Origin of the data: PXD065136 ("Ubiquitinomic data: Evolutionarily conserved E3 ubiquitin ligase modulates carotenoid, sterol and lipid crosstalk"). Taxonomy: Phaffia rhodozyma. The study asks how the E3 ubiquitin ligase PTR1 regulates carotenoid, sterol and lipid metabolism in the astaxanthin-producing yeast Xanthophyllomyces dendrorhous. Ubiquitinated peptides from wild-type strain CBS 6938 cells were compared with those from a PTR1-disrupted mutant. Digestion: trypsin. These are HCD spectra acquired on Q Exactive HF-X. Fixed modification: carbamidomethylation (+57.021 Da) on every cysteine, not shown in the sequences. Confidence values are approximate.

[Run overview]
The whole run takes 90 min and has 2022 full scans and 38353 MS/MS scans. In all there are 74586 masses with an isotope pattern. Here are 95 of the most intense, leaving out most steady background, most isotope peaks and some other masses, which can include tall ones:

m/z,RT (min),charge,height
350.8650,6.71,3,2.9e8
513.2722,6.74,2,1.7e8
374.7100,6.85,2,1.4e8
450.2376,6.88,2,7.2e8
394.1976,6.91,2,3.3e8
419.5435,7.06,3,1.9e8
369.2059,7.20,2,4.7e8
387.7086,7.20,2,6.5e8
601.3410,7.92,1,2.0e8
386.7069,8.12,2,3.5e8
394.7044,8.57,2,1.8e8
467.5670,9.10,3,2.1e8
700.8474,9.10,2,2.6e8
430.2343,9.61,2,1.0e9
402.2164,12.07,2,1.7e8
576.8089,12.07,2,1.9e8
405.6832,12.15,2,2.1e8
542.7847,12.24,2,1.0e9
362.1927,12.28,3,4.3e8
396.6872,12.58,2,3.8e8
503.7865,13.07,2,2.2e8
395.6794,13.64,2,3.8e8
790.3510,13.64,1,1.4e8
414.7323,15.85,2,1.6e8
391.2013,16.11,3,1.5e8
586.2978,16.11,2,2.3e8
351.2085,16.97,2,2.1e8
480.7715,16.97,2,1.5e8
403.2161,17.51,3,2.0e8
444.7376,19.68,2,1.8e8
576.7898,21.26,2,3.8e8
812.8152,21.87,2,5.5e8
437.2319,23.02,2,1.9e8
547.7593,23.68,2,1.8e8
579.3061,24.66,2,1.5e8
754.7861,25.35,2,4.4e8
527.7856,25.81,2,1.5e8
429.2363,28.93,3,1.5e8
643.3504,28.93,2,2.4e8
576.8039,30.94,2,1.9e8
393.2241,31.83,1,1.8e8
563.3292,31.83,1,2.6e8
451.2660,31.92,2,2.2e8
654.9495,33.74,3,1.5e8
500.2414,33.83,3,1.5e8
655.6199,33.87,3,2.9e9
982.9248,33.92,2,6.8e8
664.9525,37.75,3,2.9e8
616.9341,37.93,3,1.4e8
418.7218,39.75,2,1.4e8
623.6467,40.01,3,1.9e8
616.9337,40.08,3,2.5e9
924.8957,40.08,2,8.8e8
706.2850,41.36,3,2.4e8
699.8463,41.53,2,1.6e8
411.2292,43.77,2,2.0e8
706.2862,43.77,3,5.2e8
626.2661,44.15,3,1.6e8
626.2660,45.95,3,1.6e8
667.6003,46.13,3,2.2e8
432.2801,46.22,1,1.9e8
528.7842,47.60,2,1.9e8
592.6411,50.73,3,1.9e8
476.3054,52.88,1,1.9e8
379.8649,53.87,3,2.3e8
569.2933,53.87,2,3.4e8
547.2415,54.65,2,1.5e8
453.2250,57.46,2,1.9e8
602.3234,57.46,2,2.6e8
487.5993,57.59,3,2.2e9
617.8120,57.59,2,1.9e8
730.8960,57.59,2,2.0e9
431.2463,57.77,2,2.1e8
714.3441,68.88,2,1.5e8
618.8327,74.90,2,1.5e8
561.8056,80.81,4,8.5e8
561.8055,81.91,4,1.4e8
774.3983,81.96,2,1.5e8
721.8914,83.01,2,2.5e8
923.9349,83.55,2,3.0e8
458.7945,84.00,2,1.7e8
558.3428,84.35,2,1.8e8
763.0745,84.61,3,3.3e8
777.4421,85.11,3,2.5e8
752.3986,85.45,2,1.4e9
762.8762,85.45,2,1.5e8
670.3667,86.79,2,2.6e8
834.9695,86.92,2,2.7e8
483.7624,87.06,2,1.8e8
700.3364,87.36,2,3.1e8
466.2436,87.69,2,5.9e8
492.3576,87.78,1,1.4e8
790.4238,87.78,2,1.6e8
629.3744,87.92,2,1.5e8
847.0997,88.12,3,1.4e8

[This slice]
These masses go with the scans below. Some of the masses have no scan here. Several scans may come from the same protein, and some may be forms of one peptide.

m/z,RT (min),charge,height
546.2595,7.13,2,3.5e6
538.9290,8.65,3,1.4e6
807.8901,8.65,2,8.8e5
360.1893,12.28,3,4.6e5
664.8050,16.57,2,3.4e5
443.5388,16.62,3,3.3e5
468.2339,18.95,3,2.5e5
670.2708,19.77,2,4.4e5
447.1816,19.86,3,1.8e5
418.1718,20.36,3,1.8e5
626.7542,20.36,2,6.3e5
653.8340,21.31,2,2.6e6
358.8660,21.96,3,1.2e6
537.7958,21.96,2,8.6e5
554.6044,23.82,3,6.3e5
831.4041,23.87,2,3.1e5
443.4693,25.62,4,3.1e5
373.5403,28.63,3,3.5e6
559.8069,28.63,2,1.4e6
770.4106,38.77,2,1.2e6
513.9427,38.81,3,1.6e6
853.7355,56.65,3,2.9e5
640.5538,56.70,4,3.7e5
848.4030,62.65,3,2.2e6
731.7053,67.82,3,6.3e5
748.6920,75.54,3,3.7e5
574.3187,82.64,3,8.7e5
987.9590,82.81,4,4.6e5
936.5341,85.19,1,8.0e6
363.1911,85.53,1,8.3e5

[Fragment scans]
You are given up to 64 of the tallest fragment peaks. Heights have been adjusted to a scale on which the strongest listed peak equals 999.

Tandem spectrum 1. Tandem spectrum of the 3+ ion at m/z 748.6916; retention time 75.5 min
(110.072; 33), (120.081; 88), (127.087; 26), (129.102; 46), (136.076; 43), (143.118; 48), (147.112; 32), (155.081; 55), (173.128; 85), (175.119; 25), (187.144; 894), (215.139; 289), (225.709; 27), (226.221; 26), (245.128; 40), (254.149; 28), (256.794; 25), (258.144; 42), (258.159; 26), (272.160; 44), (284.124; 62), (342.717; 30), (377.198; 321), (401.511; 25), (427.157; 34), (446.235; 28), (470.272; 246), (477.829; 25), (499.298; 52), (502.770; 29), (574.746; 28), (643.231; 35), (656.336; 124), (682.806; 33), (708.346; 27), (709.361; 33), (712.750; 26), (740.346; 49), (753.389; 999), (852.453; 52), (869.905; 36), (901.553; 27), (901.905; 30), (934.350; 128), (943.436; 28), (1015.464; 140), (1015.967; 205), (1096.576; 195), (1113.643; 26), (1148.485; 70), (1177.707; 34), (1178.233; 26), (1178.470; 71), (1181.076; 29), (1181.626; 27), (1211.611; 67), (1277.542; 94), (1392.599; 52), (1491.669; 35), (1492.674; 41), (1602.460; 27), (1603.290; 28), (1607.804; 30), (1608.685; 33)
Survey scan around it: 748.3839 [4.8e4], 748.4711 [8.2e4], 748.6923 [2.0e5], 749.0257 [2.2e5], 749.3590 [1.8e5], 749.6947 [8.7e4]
Candidate sequences: {"TLGSFSESSHDPFVPGEPTPR": 0.99}
Fragment ions: 110.072 immonium H, 120.081 immonium F, 127.087 int PG-CO, 155.081 int PG, 175.119 y_1, 187.144 a_2, 215.139 b_2, 245.128 int PF, 254.149 b_3-H2O, 258.144 int LGS, 272.160 b_3, 284.124 int PGE, 377.198 y_7++, 427.157 int SSHD, 470.272 y_4, 574.746 b_11++, 656.336 y_6, 753.389 y_7, 852.453 y_8, 869.905 y_16++, 943.436 y_17++, 1015.464 y_19++, 1015.967 y_19++ isotope, 1096.576 y_10, 1148.485 b_11, 1211.611 y_11, 1392.599 b_13, 1491.669 b_14, 1492.674 b_14 isotope

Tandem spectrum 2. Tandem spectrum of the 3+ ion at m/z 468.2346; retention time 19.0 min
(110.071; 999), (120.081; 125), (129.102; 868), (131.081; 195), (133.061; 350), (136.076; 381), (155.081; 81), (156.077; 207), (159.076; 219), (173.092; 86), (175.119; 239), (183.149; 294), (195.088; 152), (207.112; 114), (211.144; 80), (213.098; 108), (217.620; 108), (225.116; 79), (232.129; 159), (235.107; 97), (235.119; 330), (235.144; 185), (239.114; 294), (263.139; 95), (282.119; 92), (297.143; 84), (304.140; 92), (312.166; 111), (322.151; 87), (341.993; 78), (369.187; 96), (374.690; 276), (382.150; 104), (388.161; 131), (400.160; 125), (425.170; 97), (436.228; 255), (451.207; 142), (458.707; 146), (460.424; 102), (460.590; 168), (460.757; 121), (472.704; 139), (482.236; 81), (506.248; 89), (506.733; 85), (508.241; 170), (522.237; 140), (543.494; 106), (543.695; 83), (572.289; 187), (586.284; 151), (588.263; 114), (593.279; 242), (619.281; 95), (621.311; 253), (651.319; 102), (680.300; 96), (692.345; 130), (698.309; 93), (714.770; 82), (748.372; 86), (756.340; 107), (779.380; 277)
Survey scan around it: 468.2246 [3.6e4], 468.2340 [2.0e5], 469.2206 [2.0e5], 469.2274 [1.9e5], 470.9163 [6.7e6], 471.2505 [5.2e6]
Candidate sequences: {"KVYANAHSYHVN": 0.99}
Fragment ions: 110.071 immonium H, 133.061 y_1, 136.076 immonium Y, 211.144 b_2-NH3, 232.129 y_2, 369.187 y_3, 388.161 int HSY, 436.228 b_8++, 506.733 y_9++, 586.284 b_10++, 588.263 y_10++, 619.281 y_5, 756.340 y_6

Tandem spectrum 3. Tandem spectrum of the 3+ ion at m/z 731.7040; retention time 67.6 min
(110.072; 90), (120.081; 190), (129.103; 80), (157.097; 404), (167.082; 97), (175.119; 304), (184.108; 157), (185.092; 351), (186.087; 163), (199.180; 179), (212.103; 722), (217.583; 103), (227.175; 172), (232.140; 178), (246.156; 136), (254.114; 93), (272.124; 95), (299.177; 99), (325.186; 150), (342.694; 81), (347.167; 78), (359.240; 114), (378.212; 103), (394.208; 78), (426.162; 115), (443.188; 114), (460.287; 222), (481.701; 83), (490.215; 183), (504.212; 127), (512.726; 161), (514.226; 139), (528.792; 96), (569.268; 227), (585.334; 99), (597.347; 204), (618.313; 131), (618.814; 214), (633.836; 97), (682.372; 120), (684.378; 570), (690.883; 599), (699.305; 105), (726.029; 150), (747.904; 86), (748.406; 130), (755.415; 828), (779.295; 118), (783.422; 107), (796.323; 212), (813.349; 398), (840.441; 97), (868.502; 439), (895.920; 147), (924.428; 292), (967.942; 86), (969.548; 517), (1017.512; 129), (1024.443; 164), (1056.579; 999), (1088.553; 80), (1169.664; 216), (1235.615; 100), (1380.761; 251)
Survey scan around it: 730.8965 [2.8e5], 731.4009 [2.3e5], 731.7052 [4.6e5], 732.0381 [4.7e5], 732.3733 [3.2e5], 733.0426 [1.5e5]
Candidate sequences: {"SPSGNANANPNLSTLASHTLAR": 0.95}
Fragment ions: 110.072 immonium H, 157.097 a_2, 167.082 b_2-H2O, 175.119 y_1, 184.108 int NP-CO, 185.092 b_2, 186.087 int NA, 212.103 int NP, 246.156 y_2, 254.114 b_3-H2O, 272.124 b_3, 299.177 y_5++, 325.186 int PNL, 342.694 y_6++, 359.240 y_3, 378.212 y_7++, 426.162 b_5-NH3, 443.188 b_5, 460.287 y_4, 514.226 b_6, 528.792 y_10++, 585.334 y_11++, 597.347 y_5, 682.372 y_13-NH3++, 684.378 y_6, 690.883 y_13++, 699.305 b_8, 726.029 p-NH3+++, 747.904 y_14++, 748.406 y_14++ isotope, 755.415 y_7, 783.422 y_15++, 796.323 b_9-NH3, 813.349 b_9, 840.441 y_16++, 868.502 y_8, 969.548 y_9, 1024.443 b_11, 1056.579 y_10, 1169.664 y_11, 1380.761 y_13

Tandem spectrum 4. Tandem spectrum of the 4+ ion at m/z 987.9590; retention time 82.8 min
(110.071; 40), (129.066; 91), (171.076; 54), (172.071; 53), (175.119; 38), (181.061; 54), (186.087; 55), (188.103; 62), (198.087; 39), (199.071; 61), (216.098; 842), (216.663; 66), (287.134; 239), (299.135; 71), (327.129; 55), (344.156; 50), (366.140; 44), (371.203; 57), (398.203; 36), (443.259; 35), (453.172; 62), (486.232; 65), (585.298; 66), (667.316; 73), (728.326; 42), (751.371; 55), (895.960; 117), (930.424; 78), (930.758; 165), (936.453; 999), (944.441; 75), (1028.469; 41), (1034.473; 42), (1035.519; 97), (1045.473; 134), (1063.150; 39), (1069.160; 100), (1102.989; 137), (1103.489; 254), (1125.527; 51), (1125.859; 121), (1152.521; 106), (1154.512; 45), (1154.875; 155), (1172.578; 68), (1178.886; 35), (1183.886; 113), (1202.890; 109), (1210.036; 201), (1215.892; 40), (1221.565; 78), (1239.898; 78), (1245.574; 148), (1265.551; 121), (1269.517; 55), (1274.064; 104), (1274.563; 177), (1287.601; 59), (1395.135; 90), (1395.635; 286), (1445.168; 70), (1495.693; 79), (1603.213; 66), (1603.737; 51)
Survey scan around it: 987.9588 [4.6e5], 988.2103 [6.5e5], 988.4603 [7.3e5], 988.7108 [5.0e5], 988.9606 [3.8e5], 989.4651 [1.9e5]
Candidate sequences: {"TNAGGSSGLSQTVK(+114.04)QDVDSDEQETLDHVPTAGSYNAR": 0.99}
Fragment ions: 110.071 immonium H, 129.066 int AG, 175.119 y_1, 186.087 int NA, 188.103 a_2, 198.087 b_2-H2O, 199.071 b_2-NH3, 216.098 b_2, 287.134 b_3, 327.129 b_4-NH3, 344.156 b_4, 371.203 int K(+114.04)Q, 443.259 int TVK(+114.04), 486.232 int K(+114.04)QD, 585.298 int VK(+114.04)QD, 667.316 y_6, 728.326 b_9-NH3, 751.371 y_14++, 936.453 y_9, 944.441 y_17++, 1035.519 y_10, 1045.473 y_19++, 1102.989 y_20++, 1103.489 y_20++ isotope, 1125.527 y_30+++, 1125.859 y_30+++ isotope, 1152.521 y_21++, 1172.578 y_11, 1210.036 y_22++, 1221.565 y_34+++, 1265.551 y_23-NH3++, 1274.064 y_23++, 1274.563 y_23++ isotope, 1287.601 y_12, 1395.135 y_24++, 1395.635 y_24++ isotope

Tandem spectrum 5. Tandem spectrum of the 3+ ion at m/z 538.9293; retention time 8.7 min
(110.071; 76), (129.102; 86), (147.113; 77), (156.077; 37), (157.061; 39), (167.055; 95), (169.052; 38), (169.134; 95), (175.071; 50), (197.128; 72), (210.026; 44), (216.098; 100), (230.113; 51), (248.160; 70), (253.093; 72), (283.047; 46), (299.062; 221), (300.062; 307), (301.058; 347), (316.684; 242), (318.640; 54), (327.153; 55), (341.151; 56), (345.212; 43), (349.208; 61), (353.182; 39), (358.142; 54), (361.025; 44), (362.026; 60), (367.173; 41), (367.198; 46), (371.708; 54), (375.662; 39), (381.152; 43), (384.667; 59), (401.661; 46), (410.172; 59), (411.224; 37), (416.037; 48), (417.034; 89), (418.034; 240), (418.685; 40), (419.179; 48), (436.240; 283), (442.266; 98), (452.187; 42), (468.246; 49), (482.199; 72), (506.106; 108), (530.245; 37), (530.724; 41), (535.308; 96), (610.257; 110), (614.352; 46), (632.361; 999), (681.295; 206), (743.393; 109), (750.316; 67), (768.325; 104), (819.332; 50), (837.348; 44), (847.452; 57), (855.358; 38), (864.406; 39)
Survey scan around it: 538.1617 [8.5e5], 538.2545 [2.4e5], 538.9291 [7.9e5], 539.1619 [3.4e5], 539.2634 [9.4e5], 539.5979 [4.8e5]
Candidate sequences: {"TQHDQASSQPVSTTK": 0.99}
Fragment ions: 110.071 immonium H, 129.102 y_1-H2O, 147.113 y_1, 157.061 int SS-H2O, 169.134 int PV-CO, 175.071 int SS, 197.128 int PV, 216.098 int SQ, 230.113 b_2, 248.160 y_2, 253.093 int HD, 316.684 y_6++, 341.151 b_6++, 349.208 y_3, 367.173 b_3, 371.708 y_7-H2O++, 375.662 b_7-H2O++, 381.152 int QHD, 384.667 b_7++, 419.179 b_8-H2O++, 436.240 y_4, 452.187 int HDQA, 482.199 b_4, 535.308 y_5, 610.257 b_5, 614.352 y_6-H2O, 632.361 y_6, 681.295 b_6, 743.393 y_7-NH3, 750.316 b_7-H2O, 768.325 b_7, 837.348 b_8-H2O, 847.452 y_8, 855.358 b_8

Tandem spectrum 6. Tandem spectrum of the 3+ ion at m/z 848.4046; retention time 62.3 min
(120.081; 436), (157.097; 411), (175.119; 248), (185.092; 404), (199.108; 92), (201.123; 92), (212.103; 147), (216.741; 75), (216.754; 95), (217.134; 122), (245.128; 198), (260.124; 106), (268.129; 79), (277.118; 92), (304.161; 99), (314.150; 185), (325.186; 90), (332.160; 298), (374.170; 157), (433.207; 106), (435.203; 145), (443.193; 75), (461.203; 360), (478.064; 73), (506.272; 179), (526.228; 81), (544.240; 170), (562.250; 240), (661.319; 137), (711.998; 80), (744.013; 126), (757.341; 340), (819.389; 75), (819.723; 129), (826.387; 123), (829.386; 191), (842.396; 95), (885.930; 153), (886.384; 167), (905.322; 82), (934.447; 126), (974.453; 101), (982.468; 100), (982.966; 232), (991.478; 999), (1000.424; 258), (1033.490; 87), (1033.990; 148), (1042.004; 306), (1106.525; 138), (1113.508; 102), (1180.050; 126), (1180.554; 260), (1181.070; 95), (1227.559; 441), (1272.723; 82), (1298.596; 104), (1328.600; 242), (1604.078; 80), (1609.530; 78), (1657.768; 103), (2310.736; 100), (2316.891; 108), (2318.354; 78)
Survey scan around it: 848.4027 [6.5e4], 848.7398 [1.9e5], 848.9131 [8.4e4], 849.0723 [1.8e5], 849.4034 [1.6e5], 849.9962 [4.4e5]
Candidate sequences: {"SPFETPNLSK(+114.04)TNLNEGHQMER": 0.99}
Fragment ions: 120.081 immonium F, 157.097 a_2, 175.119 y_1, 185.092 b_2, 199.108 int TP, 201.123 int LS, 212.103 int PN, 217.134 int PF-CO, 245.128 int PF, 277.118 int FE, 304.161 y_2, 314.150 b_3-H2O, 325.186 int PNL, 332.160 b_3, 374.170 int PFE, 433.207 a_4, 435.203 y_3, 443.193 b_4-H2O, 461.203 b_4, 544.240 b_5-H2O, 562.250 b_5, 757.341 y_6, 819.389 y_20+++, 819.723 y_20+++ isotope, 829.386 y_13++, 842.396 p-H2O+++, 885.930 y_14++, 886.384 y_7, 934.447 y_15-NH3++, 982.468 b_17-NH3++, 982.966 y_16-NH3++, 991.478 y_16++, 1000.424 y_8, 1033.490 y_17-NH3++, 1033.990 y_17-NH3++ isotope, 1042.004 y_17++, 1106.525 y_18++, 1113.508 y_9, 1180.050 y_19++, 1180.554 y_19++ isotope, 1227.559 y_10, 1328.600 y_11, 1657.768 y_13

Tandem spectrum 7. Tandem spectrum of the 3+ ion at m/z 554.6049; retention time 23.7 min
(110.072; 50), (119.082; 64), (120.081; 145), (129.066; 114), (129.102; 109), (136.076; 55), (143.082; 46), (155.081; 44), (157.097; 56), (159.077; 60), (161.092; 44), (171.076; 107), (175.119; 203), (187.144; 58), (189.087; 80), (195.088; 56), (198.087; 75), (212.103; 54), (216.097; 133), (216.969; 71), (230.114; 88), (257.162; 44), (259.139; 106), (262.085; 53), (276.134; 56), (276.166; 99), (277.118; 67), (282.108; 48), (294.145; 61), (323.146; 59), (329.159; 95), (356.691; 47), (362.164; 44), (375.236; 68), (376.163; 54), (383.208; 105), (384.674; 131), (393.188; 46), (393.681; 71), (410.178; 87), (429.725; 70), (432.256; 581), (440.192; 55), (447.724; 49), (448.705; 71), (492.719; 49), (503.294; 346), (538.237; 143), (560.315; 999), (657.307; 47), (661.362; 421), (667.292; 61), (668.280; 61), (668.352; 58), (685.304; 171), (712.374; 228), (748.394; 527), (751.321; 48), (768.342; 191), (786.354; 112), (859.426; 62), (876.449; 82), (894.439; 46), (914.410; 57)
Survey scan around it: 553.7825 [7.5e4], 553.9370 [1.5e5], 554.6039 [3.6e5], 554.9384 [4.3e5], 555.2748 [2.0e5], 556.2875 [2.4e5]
Candidate sequences: {"TNGHQFTQSTGAGVTR": 0.99}
Fragment ions: 110.072 immonium H, 120.081 immonium F, 129.066 int GA, 129.102 int GV-CO, 157.097 int GV, 159.077 int TG, 161.092 int ST-CO, 171.076 int ST-H2O, 175.119 y_1, 189.087 int ST, 195.088 int GH, 198.087 b_2-H2O, 212.103 int TQ-H2O, 216.097 b_2, 230.114 int TQ, 259.139 y_2-NH3, 276.134 int QF, 276.166 y_2, 323.146 int GHQ, 375.236 y_3, 384.674 b_7-H2O++, 393.681 b_7++, 410.178 b_4, 429.725 y_9-H2O++, 432.256 y_4, 448.705 b_8-H2O++, 503.294 y_5, 538.237 b_5, 560.315 y_6, 657.307 a_6, 661.362 y_7, 667.292 b_6-H2O, 668.280 b_6-NH3, 685.304 b_6, 748.394 y_8, 768.342 b_7-H2O, 786.354 b_7, 859.426 y_9-NH3, 876.449 y_9, 914.410 b_8

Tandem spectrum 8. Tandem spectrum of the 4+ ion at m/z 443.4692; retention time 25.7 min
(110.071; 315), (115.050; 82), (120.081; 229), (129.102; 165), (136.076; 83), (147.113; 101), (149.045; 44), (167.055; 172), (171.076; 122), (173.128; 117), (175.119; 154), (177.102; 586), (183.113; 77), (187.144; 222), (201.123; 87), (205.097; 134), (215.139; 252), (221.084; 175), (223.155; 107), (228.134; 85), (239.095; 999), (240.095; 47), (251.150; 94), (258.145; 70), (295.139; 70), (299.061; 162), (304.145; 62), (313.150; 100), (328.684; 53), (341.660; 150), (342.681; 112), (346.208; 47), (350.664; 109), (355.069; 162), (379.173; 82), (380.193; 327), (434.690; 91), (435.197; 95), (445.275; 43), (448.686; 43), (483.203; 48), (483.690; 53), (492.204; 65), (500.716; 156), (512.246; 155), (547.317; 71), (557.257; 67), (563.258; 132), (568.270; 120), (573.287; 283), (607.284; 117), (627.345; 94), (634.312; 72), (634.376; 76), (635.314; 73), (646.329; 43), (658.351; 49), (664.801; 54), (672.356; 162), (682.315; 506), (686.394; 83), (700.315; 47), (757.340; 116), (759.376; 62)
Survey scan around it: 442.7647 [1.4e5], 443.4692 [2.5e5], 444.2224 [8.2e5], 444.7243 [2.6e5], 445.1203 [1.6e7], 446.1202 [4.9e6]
Relative to scan 6, this peptide measures about 772.34 Da lighter. Shared peaks include scan 6's y_1, y_3 and y_6.
Candidate sequences: {"NLSKTNLNEGHQMER": 0.99}
Fragment ions: 110.071 immonium H, 175.119 y_1, 228.134 b_2, 341.660 y_5-H2O++, 350.664 y_5++, 379.173 y_6++, 434.690 y_7-H2O++, 435.197 y_3, 492.204 y_8-NH3++, 500.716 y_8++, 557.257 y_9++, 563.258 y_4, 658.351 b_6, 664.801 y_11++, 682.315 y_5-H2O, 700.315 y_5, 757.340 y_6

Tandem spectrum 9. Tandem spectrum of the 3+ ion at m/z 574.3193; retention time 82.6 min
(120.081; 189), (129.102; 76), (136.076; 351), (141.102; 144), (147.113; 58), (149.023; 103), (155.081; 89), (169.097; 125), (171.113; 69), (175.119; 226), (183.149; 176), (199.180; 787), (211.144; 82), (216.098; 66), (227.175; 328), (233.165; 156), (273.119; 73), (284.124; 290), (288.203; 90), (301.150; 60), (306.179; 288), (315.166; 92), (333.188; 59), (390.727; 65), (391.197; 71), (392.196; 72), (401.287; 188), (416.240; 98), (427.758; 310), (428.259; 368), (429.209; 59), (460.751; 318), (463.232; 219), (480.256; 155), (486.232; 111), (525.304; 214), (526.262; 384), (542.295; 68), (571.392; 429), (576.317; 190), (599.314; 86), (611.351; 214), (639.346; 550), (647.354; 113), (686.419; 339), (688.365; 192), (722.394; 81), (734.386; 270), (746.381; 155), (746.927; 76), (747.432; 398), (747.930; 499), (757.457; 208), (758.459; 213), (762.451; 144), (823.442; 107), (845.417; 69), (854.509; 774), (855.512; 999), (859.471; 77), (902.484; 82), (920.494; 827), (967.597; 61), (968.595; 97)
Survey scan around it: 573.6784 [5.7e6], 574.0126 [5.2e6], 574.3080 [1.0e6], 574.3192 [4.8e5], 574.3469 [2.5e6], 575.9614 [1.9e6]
Candidate sequences: {"PLSINYLPTK(+114.04)FSAR": 0.99}
Fragment ions: 120.081 immonium F, 136.076 immonium Y, 175.119 y_1, 183.149 a_2, 211.144 b_2, 315.166 int SIN, 333.188 y_3, 391.197 int INY, 460.751 y_7++, 463.232 y_4-NH3, 480.256 y_4, 525.304 b_5, 688.365 b_6, 722.394 y_5, 746.381 int PTK(+114.04)FSA, 823.442 y_6, 902.484 y_7-H2O, 920.494 y_7

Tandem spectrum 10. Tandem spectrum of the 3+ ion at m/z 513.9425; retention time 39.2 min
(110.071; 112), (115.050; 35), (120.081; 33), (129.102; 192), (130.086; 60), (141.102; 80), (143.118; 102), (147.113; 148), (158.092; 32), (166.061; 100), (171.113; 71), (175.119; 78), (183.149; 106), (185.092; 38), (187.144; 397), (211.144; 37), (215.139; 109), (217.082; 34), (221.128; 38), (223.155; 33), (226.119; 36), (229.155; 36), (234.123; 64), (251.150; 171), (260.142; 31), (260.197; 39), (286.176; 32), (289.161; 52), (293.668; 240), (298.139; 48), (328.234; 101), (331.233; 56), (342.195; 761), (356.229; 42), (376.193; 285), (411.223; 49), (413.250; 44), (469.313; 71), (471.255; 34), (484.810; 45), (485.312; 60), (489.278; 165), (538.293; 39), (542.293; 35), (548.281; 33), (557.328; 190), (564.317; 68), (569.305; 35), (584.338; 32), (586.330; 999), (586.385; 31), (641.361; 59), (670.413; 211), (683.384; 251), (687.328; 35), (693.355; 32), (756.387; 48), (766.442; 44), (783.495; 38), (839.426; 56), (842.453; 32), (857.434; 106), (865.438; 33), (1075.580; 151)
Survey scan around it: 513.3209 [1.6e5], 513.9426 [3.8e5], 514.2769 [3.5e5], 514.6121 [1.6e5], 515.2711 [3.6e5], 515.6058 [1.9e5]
Candidate sequences: {"LGK(+114.04)EVDTPPISGGR": 0.99}
Fragment ions: 115.050 int GG, 143.118 a_2, 158.092 y_1-NH3, 171.113 b_2, 175.119 y_1, 183.149 int PI-CO, 211.144 int PI, 217.082 int DT, 289.161 y_3, 293.668 y_6++, 342.195 y_7++, 376.193 y_4, 413.250 b_3, 471.255 int K(+114.04)EV, 489.278 y_5, 542.293 b_4, 569.305 y_6-NH3, 586.330 y_6, 641.361 b_5, 683.384 y_7, 756.387 b_6, 839.426 b_7-H2O, 857.434 b_7
Probable co-eluting peptide: TIIHPLATESAMKK/3 at m/z 513.96, with 147.113 y_1, 215.139 b_2, 564.317 y_5, 693.355 y_6, 865.438 y_8, 1075.580 y_10

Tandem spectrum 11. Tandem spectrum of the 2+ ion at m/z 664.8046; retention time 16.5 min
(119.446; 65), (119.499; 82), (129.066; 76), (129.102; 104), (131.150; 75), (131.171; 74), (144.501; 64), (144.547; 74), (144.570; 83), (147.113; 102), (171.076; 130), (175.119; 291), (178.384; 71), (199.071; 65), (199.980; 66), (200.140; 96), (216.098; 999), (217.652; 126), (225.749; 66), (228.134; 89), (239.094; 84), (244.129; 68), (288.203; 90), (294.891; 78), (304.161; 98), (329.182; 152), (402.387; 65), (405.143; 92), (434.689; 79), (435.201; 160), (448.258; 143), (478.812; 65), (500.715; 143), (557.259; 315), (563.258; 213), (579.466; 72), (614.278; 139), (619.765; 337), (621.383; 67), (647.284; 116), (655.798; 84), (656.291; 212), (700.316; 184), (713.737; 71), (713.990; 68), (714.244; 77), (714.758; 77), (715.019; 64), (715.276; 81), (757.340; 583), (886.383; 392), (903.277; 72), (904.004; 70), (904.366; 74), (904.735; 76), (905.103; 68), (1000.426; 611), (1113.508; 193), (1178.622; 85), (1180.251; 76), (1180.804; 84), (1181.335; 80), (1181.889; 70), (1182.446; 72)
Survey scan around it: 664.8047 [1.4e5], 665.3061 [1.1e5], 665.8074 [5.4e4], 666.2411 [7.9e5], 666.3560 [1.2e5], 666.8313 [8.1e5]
Compared with scan 8, the neutral mass is about 442.25 Da lighter. Shared peaks include that scan's y_1, y_3, y_4, y_5, y_6, y_8++ and y_9++. Moved by the same mass: scan 8's b_6 to 216.098 (b_2 here).
Candidate sequences: {"TNLNEGHQMER": 0.99}
Fragment ions: 175.119 y_1, 199.071 b_2-NH3, 200.140 int NL-CO, 216.098 b_2, 228.134 int NL, 304.161 y_2, 329.182 b_3, 434.689 y_7-H2O++, 435.201 y_3, 500.715 y_8++, 557.259 y_9++, 563.258 y_4, 614.278 y_10++, 655.798 p-H2O++, 656.291 p-NH3++, 700.316 y_5, 757.340 y_6, 886.383 y_7, 1000.426 y_8, 1113.508 y_9

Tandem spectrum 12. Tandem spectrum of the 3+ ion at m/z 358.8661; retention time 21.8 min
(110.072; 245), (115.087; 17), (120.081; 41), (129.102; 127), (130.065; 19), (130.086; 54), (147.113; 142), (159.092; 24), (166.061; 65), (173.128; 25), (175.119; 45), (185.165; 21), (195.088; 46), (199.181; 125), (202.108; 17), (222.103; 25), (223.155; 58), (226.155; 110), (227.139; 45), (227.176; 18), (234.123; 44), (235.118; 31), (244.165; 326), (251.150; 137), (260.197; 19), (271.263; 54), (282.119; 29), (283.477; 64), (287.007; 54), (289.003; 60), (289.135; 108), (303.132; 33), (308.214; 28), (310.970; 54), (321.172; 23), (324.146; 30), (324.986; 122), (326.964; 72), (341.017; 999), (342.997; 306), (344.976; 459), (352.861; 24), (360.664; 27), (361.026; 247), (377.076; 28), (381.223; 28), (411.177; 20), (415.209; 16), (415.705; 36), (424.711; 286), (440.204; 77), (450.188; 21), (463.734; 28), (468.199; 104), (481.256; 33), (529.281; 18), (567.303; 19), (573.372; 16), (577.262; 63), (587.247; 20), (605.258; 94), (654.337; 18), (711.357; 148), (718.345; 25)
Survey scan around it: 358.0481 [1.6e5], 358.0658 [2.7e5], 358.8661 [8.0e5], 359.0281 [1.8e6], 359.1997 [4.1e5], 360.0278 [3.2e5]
Candidate sequences: {"ILHGSWHPK": 0.99}
Fragment ions: 110.072 immonium H, 129.102 y_1-H2O, 130.086 y_1-NH3, 147.113 y_1, 159.092 immonium W, 199.181 a_2, 226.155 y_2-H2O, 227.139 y_2-NH3, 227.176 b_2, 244.165 y_2, 282.119 int HGS, 283.477 y_7+++, 321.172 y_8+++, 352.861 p-H2O+++, 381.223 y_3, 411.177 int SWH, 415.705 y_7-H2O++, 424.711 y_7++, 468.199 int HGSW, 481.256 y_8++, 567.303 y_4, 654.337 y_5, 711.357 y_6

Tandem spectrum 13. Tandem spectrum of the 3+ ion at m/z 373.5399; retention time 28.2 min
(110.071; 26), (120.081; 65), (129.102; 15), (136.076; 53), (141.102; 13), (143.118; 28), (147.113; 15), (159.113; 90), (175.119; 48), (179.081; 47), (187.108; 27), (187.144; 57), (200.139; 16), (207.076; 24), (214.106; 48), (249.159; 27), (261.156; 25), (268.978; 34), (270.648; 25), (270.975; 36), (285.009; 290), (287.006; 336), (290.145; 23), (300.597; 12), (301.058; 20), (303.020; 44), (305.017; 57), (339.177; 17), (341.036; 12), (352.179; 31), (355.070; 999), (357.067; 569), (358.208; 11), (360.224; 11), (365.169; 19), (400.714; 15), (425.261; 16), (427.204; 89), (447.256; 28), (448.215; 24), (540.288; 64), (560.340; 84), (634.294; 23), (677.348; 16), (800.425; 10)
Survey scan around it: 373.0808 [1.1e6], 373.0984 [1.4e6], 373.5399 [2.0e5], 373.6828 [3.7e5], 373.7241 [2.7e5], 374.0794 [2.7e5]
Candidate sequences: {"TINIHDHLR": 0.90}
Fragment ions: 110.071 immonium H, 175.119 y_1, 187.144 a_2, 270.648 y_4++, 339.177 y_5++, 425.261 y_3, 540.288 y_4, 677.348 y_5

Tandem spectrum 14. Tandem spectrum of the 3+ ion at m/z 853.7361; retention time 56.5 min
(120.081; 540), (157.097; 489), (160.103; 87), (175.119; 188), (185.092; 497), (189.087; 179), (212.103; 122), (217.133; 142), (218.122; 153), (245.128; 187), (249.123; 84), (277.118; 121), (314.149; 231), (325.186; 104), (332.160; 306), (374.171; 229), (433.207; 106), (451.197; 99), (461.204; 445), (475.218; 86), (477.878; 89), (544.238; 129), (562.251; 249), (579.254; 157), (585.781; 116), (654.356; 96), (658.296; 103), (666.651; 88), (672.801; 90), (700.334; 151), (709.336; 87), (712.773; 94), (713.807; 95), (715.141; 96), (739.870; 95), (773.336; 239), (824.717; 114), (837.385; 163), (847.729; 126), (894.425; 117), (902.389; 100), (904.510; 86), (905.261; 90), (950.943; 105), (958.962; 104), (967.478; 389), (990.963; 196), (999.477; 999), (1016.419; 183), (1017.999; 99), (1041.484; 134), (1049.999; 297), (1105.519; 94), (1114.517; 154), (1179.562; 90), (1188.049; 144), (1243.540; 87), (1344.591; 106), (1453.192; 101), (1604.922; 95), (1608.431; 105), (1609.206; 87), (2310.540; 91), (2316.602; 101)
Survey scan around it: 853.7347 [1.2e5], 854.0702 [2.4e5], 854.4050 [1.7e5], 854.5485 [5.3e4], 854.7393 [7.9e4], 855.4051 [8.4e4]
Relative to scan 6, this peptide measures about 15.99 Da heavier. The peaks in common include scan 6's b_2, b_3, b_4, b_5 and y_1. Shifted by that mass: that scan's y_3 to 451.197, y_7 to 902.389, y_8 to 1016.419, y_10 to 1243.540, y_11 to 1344.591.
Candidate sequences: {"SPFETPNLSK(+114.04)TNLNEGHQM(+15.99)ER": 0.99}
Fragment ions: 120.081 immonium F, 157.097 a_2, 175.119 y_1, 185.092 b_2, 212.103 int PN, 217.133 int PF-CO, 245.128 int PF, 249.123 int FE-CO, 277.118 int FE, 314.149 b_3-H2O, 325.186 int PNL, 332.160 b_3, 374.171 int PFE, 433.207 a_4, 451.197 y_3, 461.204 b_4, 475.218 int PFET, 544.238 b_5-H2O, 562.251 b_5, 579.254 y_4, 654.356 int PNLSK(+114.04), 672.801 y_11++, 709.336 y_6-CH4SO, 773.336 b_7, 837.385 y_13++, 847.729 p-H2O+++, 902.389 y_7, 950.943 y_15++, 967.478 y_16-CH4SO++, 990.963 b_17++, 999.477 y_16++, 1016.419 y_8, 1017.999 y_17-CH4SO++, 1041.484 y_17-NH3++, 1049.999 y_17++, 1105.519 y_18-H2O++, 1114.517 y_18++, 1188.049 y_19++, 1243.540 y_10, 1344.591 y_11

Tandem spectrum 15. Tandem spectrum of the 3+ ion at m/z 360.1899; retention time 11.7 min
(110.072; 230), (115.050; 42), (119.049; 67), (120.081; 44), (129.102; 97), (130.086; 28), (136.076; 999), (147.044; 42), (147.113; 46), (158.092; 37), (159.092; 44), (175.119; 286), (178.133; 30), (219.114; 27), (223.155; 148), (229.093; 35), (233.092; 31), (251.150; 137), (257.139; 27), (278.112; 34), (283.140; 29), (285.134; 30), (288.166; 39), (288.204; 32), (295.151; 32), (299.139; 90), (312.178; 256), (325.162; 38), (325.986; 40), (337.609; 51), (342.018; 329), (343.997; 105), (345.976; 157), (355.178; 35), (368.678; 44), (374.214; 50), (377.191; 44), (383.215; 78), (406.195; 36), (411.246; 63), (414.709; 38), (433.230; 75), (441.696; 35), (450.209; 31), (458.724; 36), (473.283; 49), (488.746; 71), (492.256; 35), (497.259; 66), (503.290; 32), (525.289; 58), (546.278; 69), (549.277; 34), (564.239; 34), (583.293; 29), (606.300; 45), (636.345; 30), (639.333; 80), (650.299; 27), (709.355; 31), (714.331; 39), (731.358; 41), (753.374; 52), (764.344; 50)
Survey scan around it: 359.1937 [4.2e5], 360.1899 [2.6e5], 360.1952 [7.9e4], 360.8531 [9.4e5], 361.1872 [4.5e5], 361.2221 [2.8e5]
Candidate sequences: {"HIPGQYAHR": 0.99}
Fragment ions: 110.072 immonium H, 136.076 immonium Y, 158.092 y_1-NH3, 175.119 y_1, 223.155 a_2, 251.150 b_2, 283.140 int PGQ, 295.151 y_2-NH3, 312.178 y_2, 383.215 y_3, 406.195 y_7-NH3++, 414.709 y_7++, 546.278 y_4, 714.331 y_6-NH3, 731.358 y_6

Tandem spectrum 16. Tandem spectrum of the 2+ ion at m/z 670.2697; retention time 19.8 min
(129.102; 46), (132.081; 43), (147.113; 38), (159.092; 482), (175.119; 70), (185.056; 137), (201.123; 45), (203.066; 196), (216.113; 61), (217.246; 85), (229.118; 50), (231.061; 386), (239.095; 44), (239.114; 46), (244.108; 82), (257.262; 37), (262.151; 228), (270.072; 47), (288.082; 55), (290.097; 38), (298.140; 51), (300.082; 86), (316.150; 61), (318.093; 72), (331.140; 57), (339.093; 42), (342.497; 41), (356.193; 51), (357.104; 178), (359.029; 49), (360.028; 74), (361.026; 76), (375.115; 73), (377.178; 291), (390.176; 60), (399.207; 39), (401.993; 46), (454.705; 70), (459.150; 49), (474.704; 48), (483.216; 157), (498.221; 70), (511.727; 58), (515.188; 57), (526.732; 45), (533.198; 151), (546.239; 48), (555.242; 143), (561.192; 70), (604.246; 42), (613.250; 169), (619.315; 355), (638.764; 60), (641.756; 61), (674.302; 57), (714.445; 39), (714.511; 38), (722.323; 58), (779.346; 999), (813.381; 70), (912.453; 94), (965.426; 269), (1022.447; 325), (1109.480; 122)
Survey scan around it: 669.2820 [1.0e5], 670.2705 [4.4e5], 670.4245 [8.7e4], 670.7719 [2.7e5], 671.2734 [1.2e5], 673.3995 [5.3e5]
Candidate sequences: {"DDSGWCK(+114.04)DRS": 0.99}
Fragment ions: 159.092 immonium W, 203.066 a_2, 216.113 int GW-CO, 231.061 b_2, 244.108 int GW, 262.151 y_2, 290.097 a_3, 300.082 b_3-H2O, 318.093 b_3, 331.140 int SGW, 357.104 b_4-H2O, 375.115 b_4, 377.178 y_3, 390.176 y_5++, 474.704 y_6-NH3++, 483.216 y_6++, 511.727 y_7++, 533.198 a_5, 546.239 y_8-H2O++, 555.242 y_8++, 561.192 b_5, 604.246 y_9-NH3++, 619.315 y_4, 674.302 int CK(+114.04)DR, 779.346 y_5, 965.426 y_6, 1022.447 y_7, 1109.480 y_8

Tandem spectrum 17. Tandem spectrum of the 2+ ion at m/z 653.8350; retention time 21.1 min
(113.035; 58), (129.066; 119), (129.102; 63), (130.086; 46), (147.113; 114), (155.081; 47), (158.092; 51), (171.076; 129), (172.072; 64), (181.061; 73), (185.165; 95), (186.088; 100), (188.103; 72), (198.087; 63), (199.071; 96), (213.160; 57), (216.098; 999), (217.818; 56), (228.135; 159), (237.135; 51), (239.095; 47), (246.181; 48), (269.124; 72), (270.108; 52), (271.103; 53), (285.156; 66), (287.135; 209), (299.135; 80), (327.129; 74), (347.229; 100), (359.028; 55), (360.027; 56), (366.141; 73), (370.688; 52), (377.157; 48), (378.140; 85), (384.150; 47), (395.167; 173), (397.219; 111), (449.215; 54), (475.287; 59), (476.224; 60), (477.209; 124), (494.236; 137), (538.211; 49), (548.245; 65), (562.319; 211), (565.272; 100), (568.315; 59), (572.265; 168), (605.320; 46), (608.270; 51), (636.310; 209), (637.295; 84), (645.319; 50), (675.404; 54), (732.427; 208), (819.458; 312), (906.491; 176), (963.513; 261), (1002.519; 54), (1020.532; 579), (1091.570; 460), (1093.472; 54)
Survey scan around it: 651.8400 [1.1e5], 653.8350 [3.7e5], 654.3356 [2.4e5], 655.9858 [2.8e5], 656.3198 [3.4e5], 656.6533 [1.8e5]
Candidate sequences: {"TNAGGSSGLSQTVK": 0.99}
Fragment ions: 129.066 int AG, 129.102 y_1-H2O, 130.086 y_1-NH3, 147.113 y_1, 158.092 int NA-CO, 186.088 int NA, 188.103 a_2, 198.087 b_2-H2O, 199.071 b_2-NH3, 216.098 b_2, 246.181 y_2, 269.124 b_3-H2O, 270.108 b_3-NH3, 287.135 b_3, 327.129 b_4-NH3, 347.229 y_3, 384.150 b_5-NH3, 475.287 y_4, 562.319 y_5, 645.319 p-NH3++, 675.404 y_6, 732.427 y_7, 819.458 y_8, 906.491 y_9, 963.513 y_10, 1002.519 y_11-H2O, 1020.532 y_11, 1091.570 y_12

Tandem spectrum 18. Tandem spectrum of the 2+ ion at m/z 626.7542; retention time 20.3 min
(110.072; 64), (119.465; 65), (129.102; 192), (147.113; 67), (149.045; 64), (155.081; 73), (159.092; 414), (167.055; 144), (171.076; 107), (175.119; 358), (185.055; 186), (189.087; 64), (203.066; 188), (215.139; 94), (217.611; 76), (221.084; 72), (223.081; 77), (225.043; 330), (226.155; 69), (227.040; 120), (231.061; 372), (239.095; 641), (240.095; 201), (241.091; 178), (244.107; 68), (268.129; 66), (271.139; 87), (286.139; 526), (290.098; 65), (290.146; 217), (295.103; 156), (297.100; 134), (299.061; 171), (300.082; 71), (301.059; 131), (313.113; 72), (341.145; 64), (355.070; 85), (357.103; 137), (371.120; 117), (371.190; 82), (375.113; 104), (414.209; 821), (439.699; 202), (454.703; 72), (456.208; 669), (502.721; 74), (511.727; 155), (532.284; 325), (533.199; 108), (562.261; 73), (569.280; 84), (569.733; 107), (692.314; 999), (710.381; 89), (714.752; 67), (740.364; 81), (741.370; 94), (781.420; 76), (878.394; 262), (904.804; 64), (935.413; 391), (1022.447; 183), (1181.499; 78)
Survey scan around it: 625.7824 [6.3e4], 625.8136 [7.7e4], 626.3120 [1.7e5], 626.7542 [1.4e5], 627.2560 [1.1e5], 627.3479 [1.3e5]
Compared with scan 16, the neutral mass is about 87.03 Da lighter. The peaks in common include that scan's b_2 and b_4. Moved by the same mass: that scan's y_2 to 175.119 (y_1 here), y_3 to 290.146 (y_2 here), y_4 to 532.284 (y_3 here), y_5 to 692.314 (y_4 here), y_6 to 878.394 (y_5 here).
Candidate sequences: {"DDSGWCK(+114.04)DR": 0.99}
Fragment ions: 159.092 immonium W, 175.119 y_1, 203.066 a_2, 231.061 b_2, 290.098 a_3, 290.146 y_2, 300.082 b_3-H2O, 357.103 b_4-H2O, 375.113 b_4, 439.699 y_5++, 502.721 y_7-H2O++, 511.727 y_7++, 532.284 y_3, 692.314 y_4, 878.394 y_5, 935.413 y_6, 1022.447 y_7

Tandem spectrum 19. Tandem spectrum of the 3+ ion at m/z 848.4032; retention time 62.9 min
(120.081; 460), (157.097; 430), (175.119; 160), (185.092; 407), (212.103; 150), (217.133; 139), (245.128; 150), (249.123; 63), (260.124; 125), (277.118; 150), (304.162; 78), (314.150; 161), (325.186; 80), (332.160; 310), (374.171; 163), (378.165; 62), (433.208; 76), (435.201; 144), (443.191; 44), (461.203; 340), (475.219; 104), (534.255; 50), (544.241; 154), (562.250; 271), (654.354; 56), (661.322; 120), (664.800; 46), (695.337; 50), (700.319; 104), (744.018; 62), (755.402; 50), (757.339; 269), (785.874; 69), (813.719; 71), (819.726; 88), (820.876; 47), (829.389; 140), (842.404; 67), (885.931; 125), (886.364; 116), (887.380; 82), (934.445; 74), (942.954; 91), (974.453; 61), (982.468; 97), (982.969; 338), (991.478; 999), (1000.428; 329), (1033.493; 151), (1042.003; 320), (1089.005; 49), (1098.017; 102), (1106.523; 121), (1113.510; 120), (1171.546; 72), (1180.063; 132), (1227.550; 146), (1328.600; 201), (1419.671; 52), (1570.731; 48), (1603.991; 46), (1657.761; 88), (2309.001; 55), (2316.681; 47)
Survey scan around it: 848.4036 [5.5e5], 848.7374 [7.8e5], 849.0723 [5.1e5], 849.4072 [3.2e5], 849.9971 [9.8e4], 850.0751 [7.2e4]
Same precursor as scan 6. Shared peaks include that scan's y_11, y_13, y_13++, y_14++, y_16++, y_17++, y_18++ and y_19++.
Candidate sequences: {"SPFETPNLSK(+114.04)TNLNEGHQMER": 0.99}
Fragment ions: 120.081 immonium F, 157.097 a_2, 175.119 y_1, 185.092 b_2, 212.103 int PN, 217.133 int PF-CO, 245.128 int PF, 249.123 int FE-CO, 277.118 int FE, 304.162 y_2, 314.150 b_3-H2O, 325.186 int PNL, 332.160 b_3, 374.171 int PFE, 378.165 int FET, 433.208 a_4, 435.201 y_3, 443.191 b_4-H2O, 461.203 b_4, 475.219 int PFET, 534.255 a_5, 544.241 b_5-H2O, 562.250 b_5, 654.354 int PNLSK(+114.04), 664.800 y_11++, 700.319 y_5, 755.402 int PNLSK(+114.04)T, 757.339 y_6, 785.874 y_12++, 820.876 y_13-NH3++, 829.389 y_13++, 842.404 p-H2O+++, 885.931 y_14++, 934.445 y_15-NH3++, 942.954 y_15++, 982.468 b_17-NH3++, 982.969 y_16-NH3++, 991.478 y_16++, 1000.428 y_8, 1033.493 y_17-NH3++, 1042.003 y_17++, 1098.017 y_18-NH3++, 1106.523 y_18++, 1113.510 y_9, 1171.546 y_19-NH3++, 1180.063 y_19++, 1227.550 y_10, 1328.600 y_11, 1570.731 y_12, 1657.761 y_13

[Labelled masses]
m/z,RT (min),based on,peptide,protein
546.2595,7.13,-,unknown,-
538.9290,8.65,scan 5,TQHDQASSQPVSTTK,Pal1 cell morphology (A0A0F7SGK9)
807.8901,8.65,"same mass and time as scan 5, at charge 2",TQHDQASSQPVSTTK,Pal1 cell morphology (A0A0F7SGK9)
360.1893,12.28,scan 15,HIPGQYAHR,Tetraspanin/Peripherin (A0A0F7SK86)
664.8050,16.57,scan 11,TNLNEGHQMER,Tetraspanin/Peripherin (A0A0F7SK86)
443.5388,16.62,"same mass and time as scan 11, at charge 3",TNLNEGHQMER,Tetraspanin/Peripherin (A0A0F7SK86)
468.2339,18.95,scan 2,KVYANAHSYHVN,Protein phosphatase PP2A regulatory subunit B (A0A0F7SIR7)
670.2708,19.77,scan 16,DDSGWCK(+114.04)DRS,Tetraspanin/Peripherin (A0A0F7SK86)
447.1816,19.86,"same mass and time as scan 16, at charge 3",DDSGWCK(+114.04)DRS,Tetraspanin/Peripherin (A0A0F7SK86)
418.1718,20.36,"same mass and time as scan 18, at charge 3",DDSGWCK(+114.04)DR,Tetraspanin/Peripherin (A0A0F7SK86)
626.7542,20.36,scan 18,DDSGWCK(+114.04)DR,Tetraspanin/Peripherin (A0A0F7SK86)
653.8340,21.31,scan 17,TNAGGSSGLSQTVK,Pal1 cell morphology (A0A0F7SGK9)
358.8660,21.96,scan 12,ILHGSWHPK,Protein phosphatase PP2A regulatory subunit B (A0A0F7SIR7)
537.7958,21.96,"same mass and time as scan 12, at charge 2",ILHGSWHPK,Protein phosphatase PP2A regulatory subunit B (A0A0F7SIR7)
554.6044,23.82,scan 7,TNGHQFTQSTGAGVTR,Pal1 cell morphology (A0A0F7SGK9)
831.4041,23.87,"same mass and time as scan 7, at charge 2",TNGHQFTQSTGAGVTR,Pal1 cell morphology (A0A0F7SGK9)
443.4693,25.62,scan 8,NLSKTNLNEGHQMER,Tetraspanin/Peripherin (A0A0F7SK86)
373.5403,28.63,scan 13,TINIHDHLR,Protein phosphatase PP2A regulatory subunit B (A0A0F7SIR7)
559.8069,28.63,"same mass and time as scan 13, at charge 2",TINIHDHLR,Protein phosphatase PP2A regulatory subunit B (A0A0F7SIR7)
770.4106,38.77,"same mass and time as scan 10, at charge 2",LGK(+114.04)EVDTPPISGGR,Tetraspanin/Peripherin (A0A0F7SK86)
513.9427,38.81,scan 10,LGK(+114.04)EVDTPPISGGR,Tetraspanin/Peripherin (A0A0F7SK86)
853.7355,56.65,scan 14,SPFETPNLSK(+114.04)TNLNEGHQM(+15.99)ER,Tetraspanin/Peripherin (A0A0F7SK86)
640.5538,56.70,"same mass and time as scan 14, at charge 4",SPFETPNLSK(+114.04)TNLNEGHQM(+15.99)ER,Tetraspanin/Peripherin (A0A0F7SK86)
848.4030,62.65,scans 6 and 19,SPFETPNLSK(+114.04)TNLNEGHQMER,Tetraspanin/Peripherin (A0A0F7SK86)
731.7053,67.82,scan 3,SPSGNANANPNLSTLASHTLAR,Pal1 cell morphology (A0A0F7SGK9)
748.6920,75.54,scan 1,TLGSFSESSHDPFVPGEPTPR,Tetraspanin/Peripherin (A0A0F7SK86)
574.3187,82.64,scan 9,PLSINYLPTK(+114.04)FSAR,Tetraspanin/Peripherin (A0A0F7SK86)
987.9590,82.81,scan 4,TNAGGSSGLSQTVK(+114.04)QDVDSDEQETLDHVPTAGSYNAR,Pal1 cell morphology (A0A0F7SGK9)
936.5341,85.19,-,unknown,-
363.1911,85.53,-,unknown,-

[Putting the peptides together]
- Scans 1, 6, 8, 9, 10, 11, 14, 15, 16, 18 and 19: 9 peptides of Tetraspanin/Peripherin (A0A0F7SK86, Phaffia rhodozyma). These scans cover residues 93-113, 141-163 and 479-523 of its 523 residues.
- Scans 2, 12 and 13: 3 peptides of Protein phosphatase PP2A regulatory subunit B (A0A0F7SIR7, Phaffia rhodozyma). These scans cover residues 180-191, 332-340 and 426-434 of its 454 residues.
- Scans 3, 4, 5, 7 and 17: 5 peptides of Pal1 cell morphology (A0A0F7SGK9, Phaffia rhodozyma). These scans cover residues 48-62, 154-175, 330-366 and 368-383 of its 638 residues.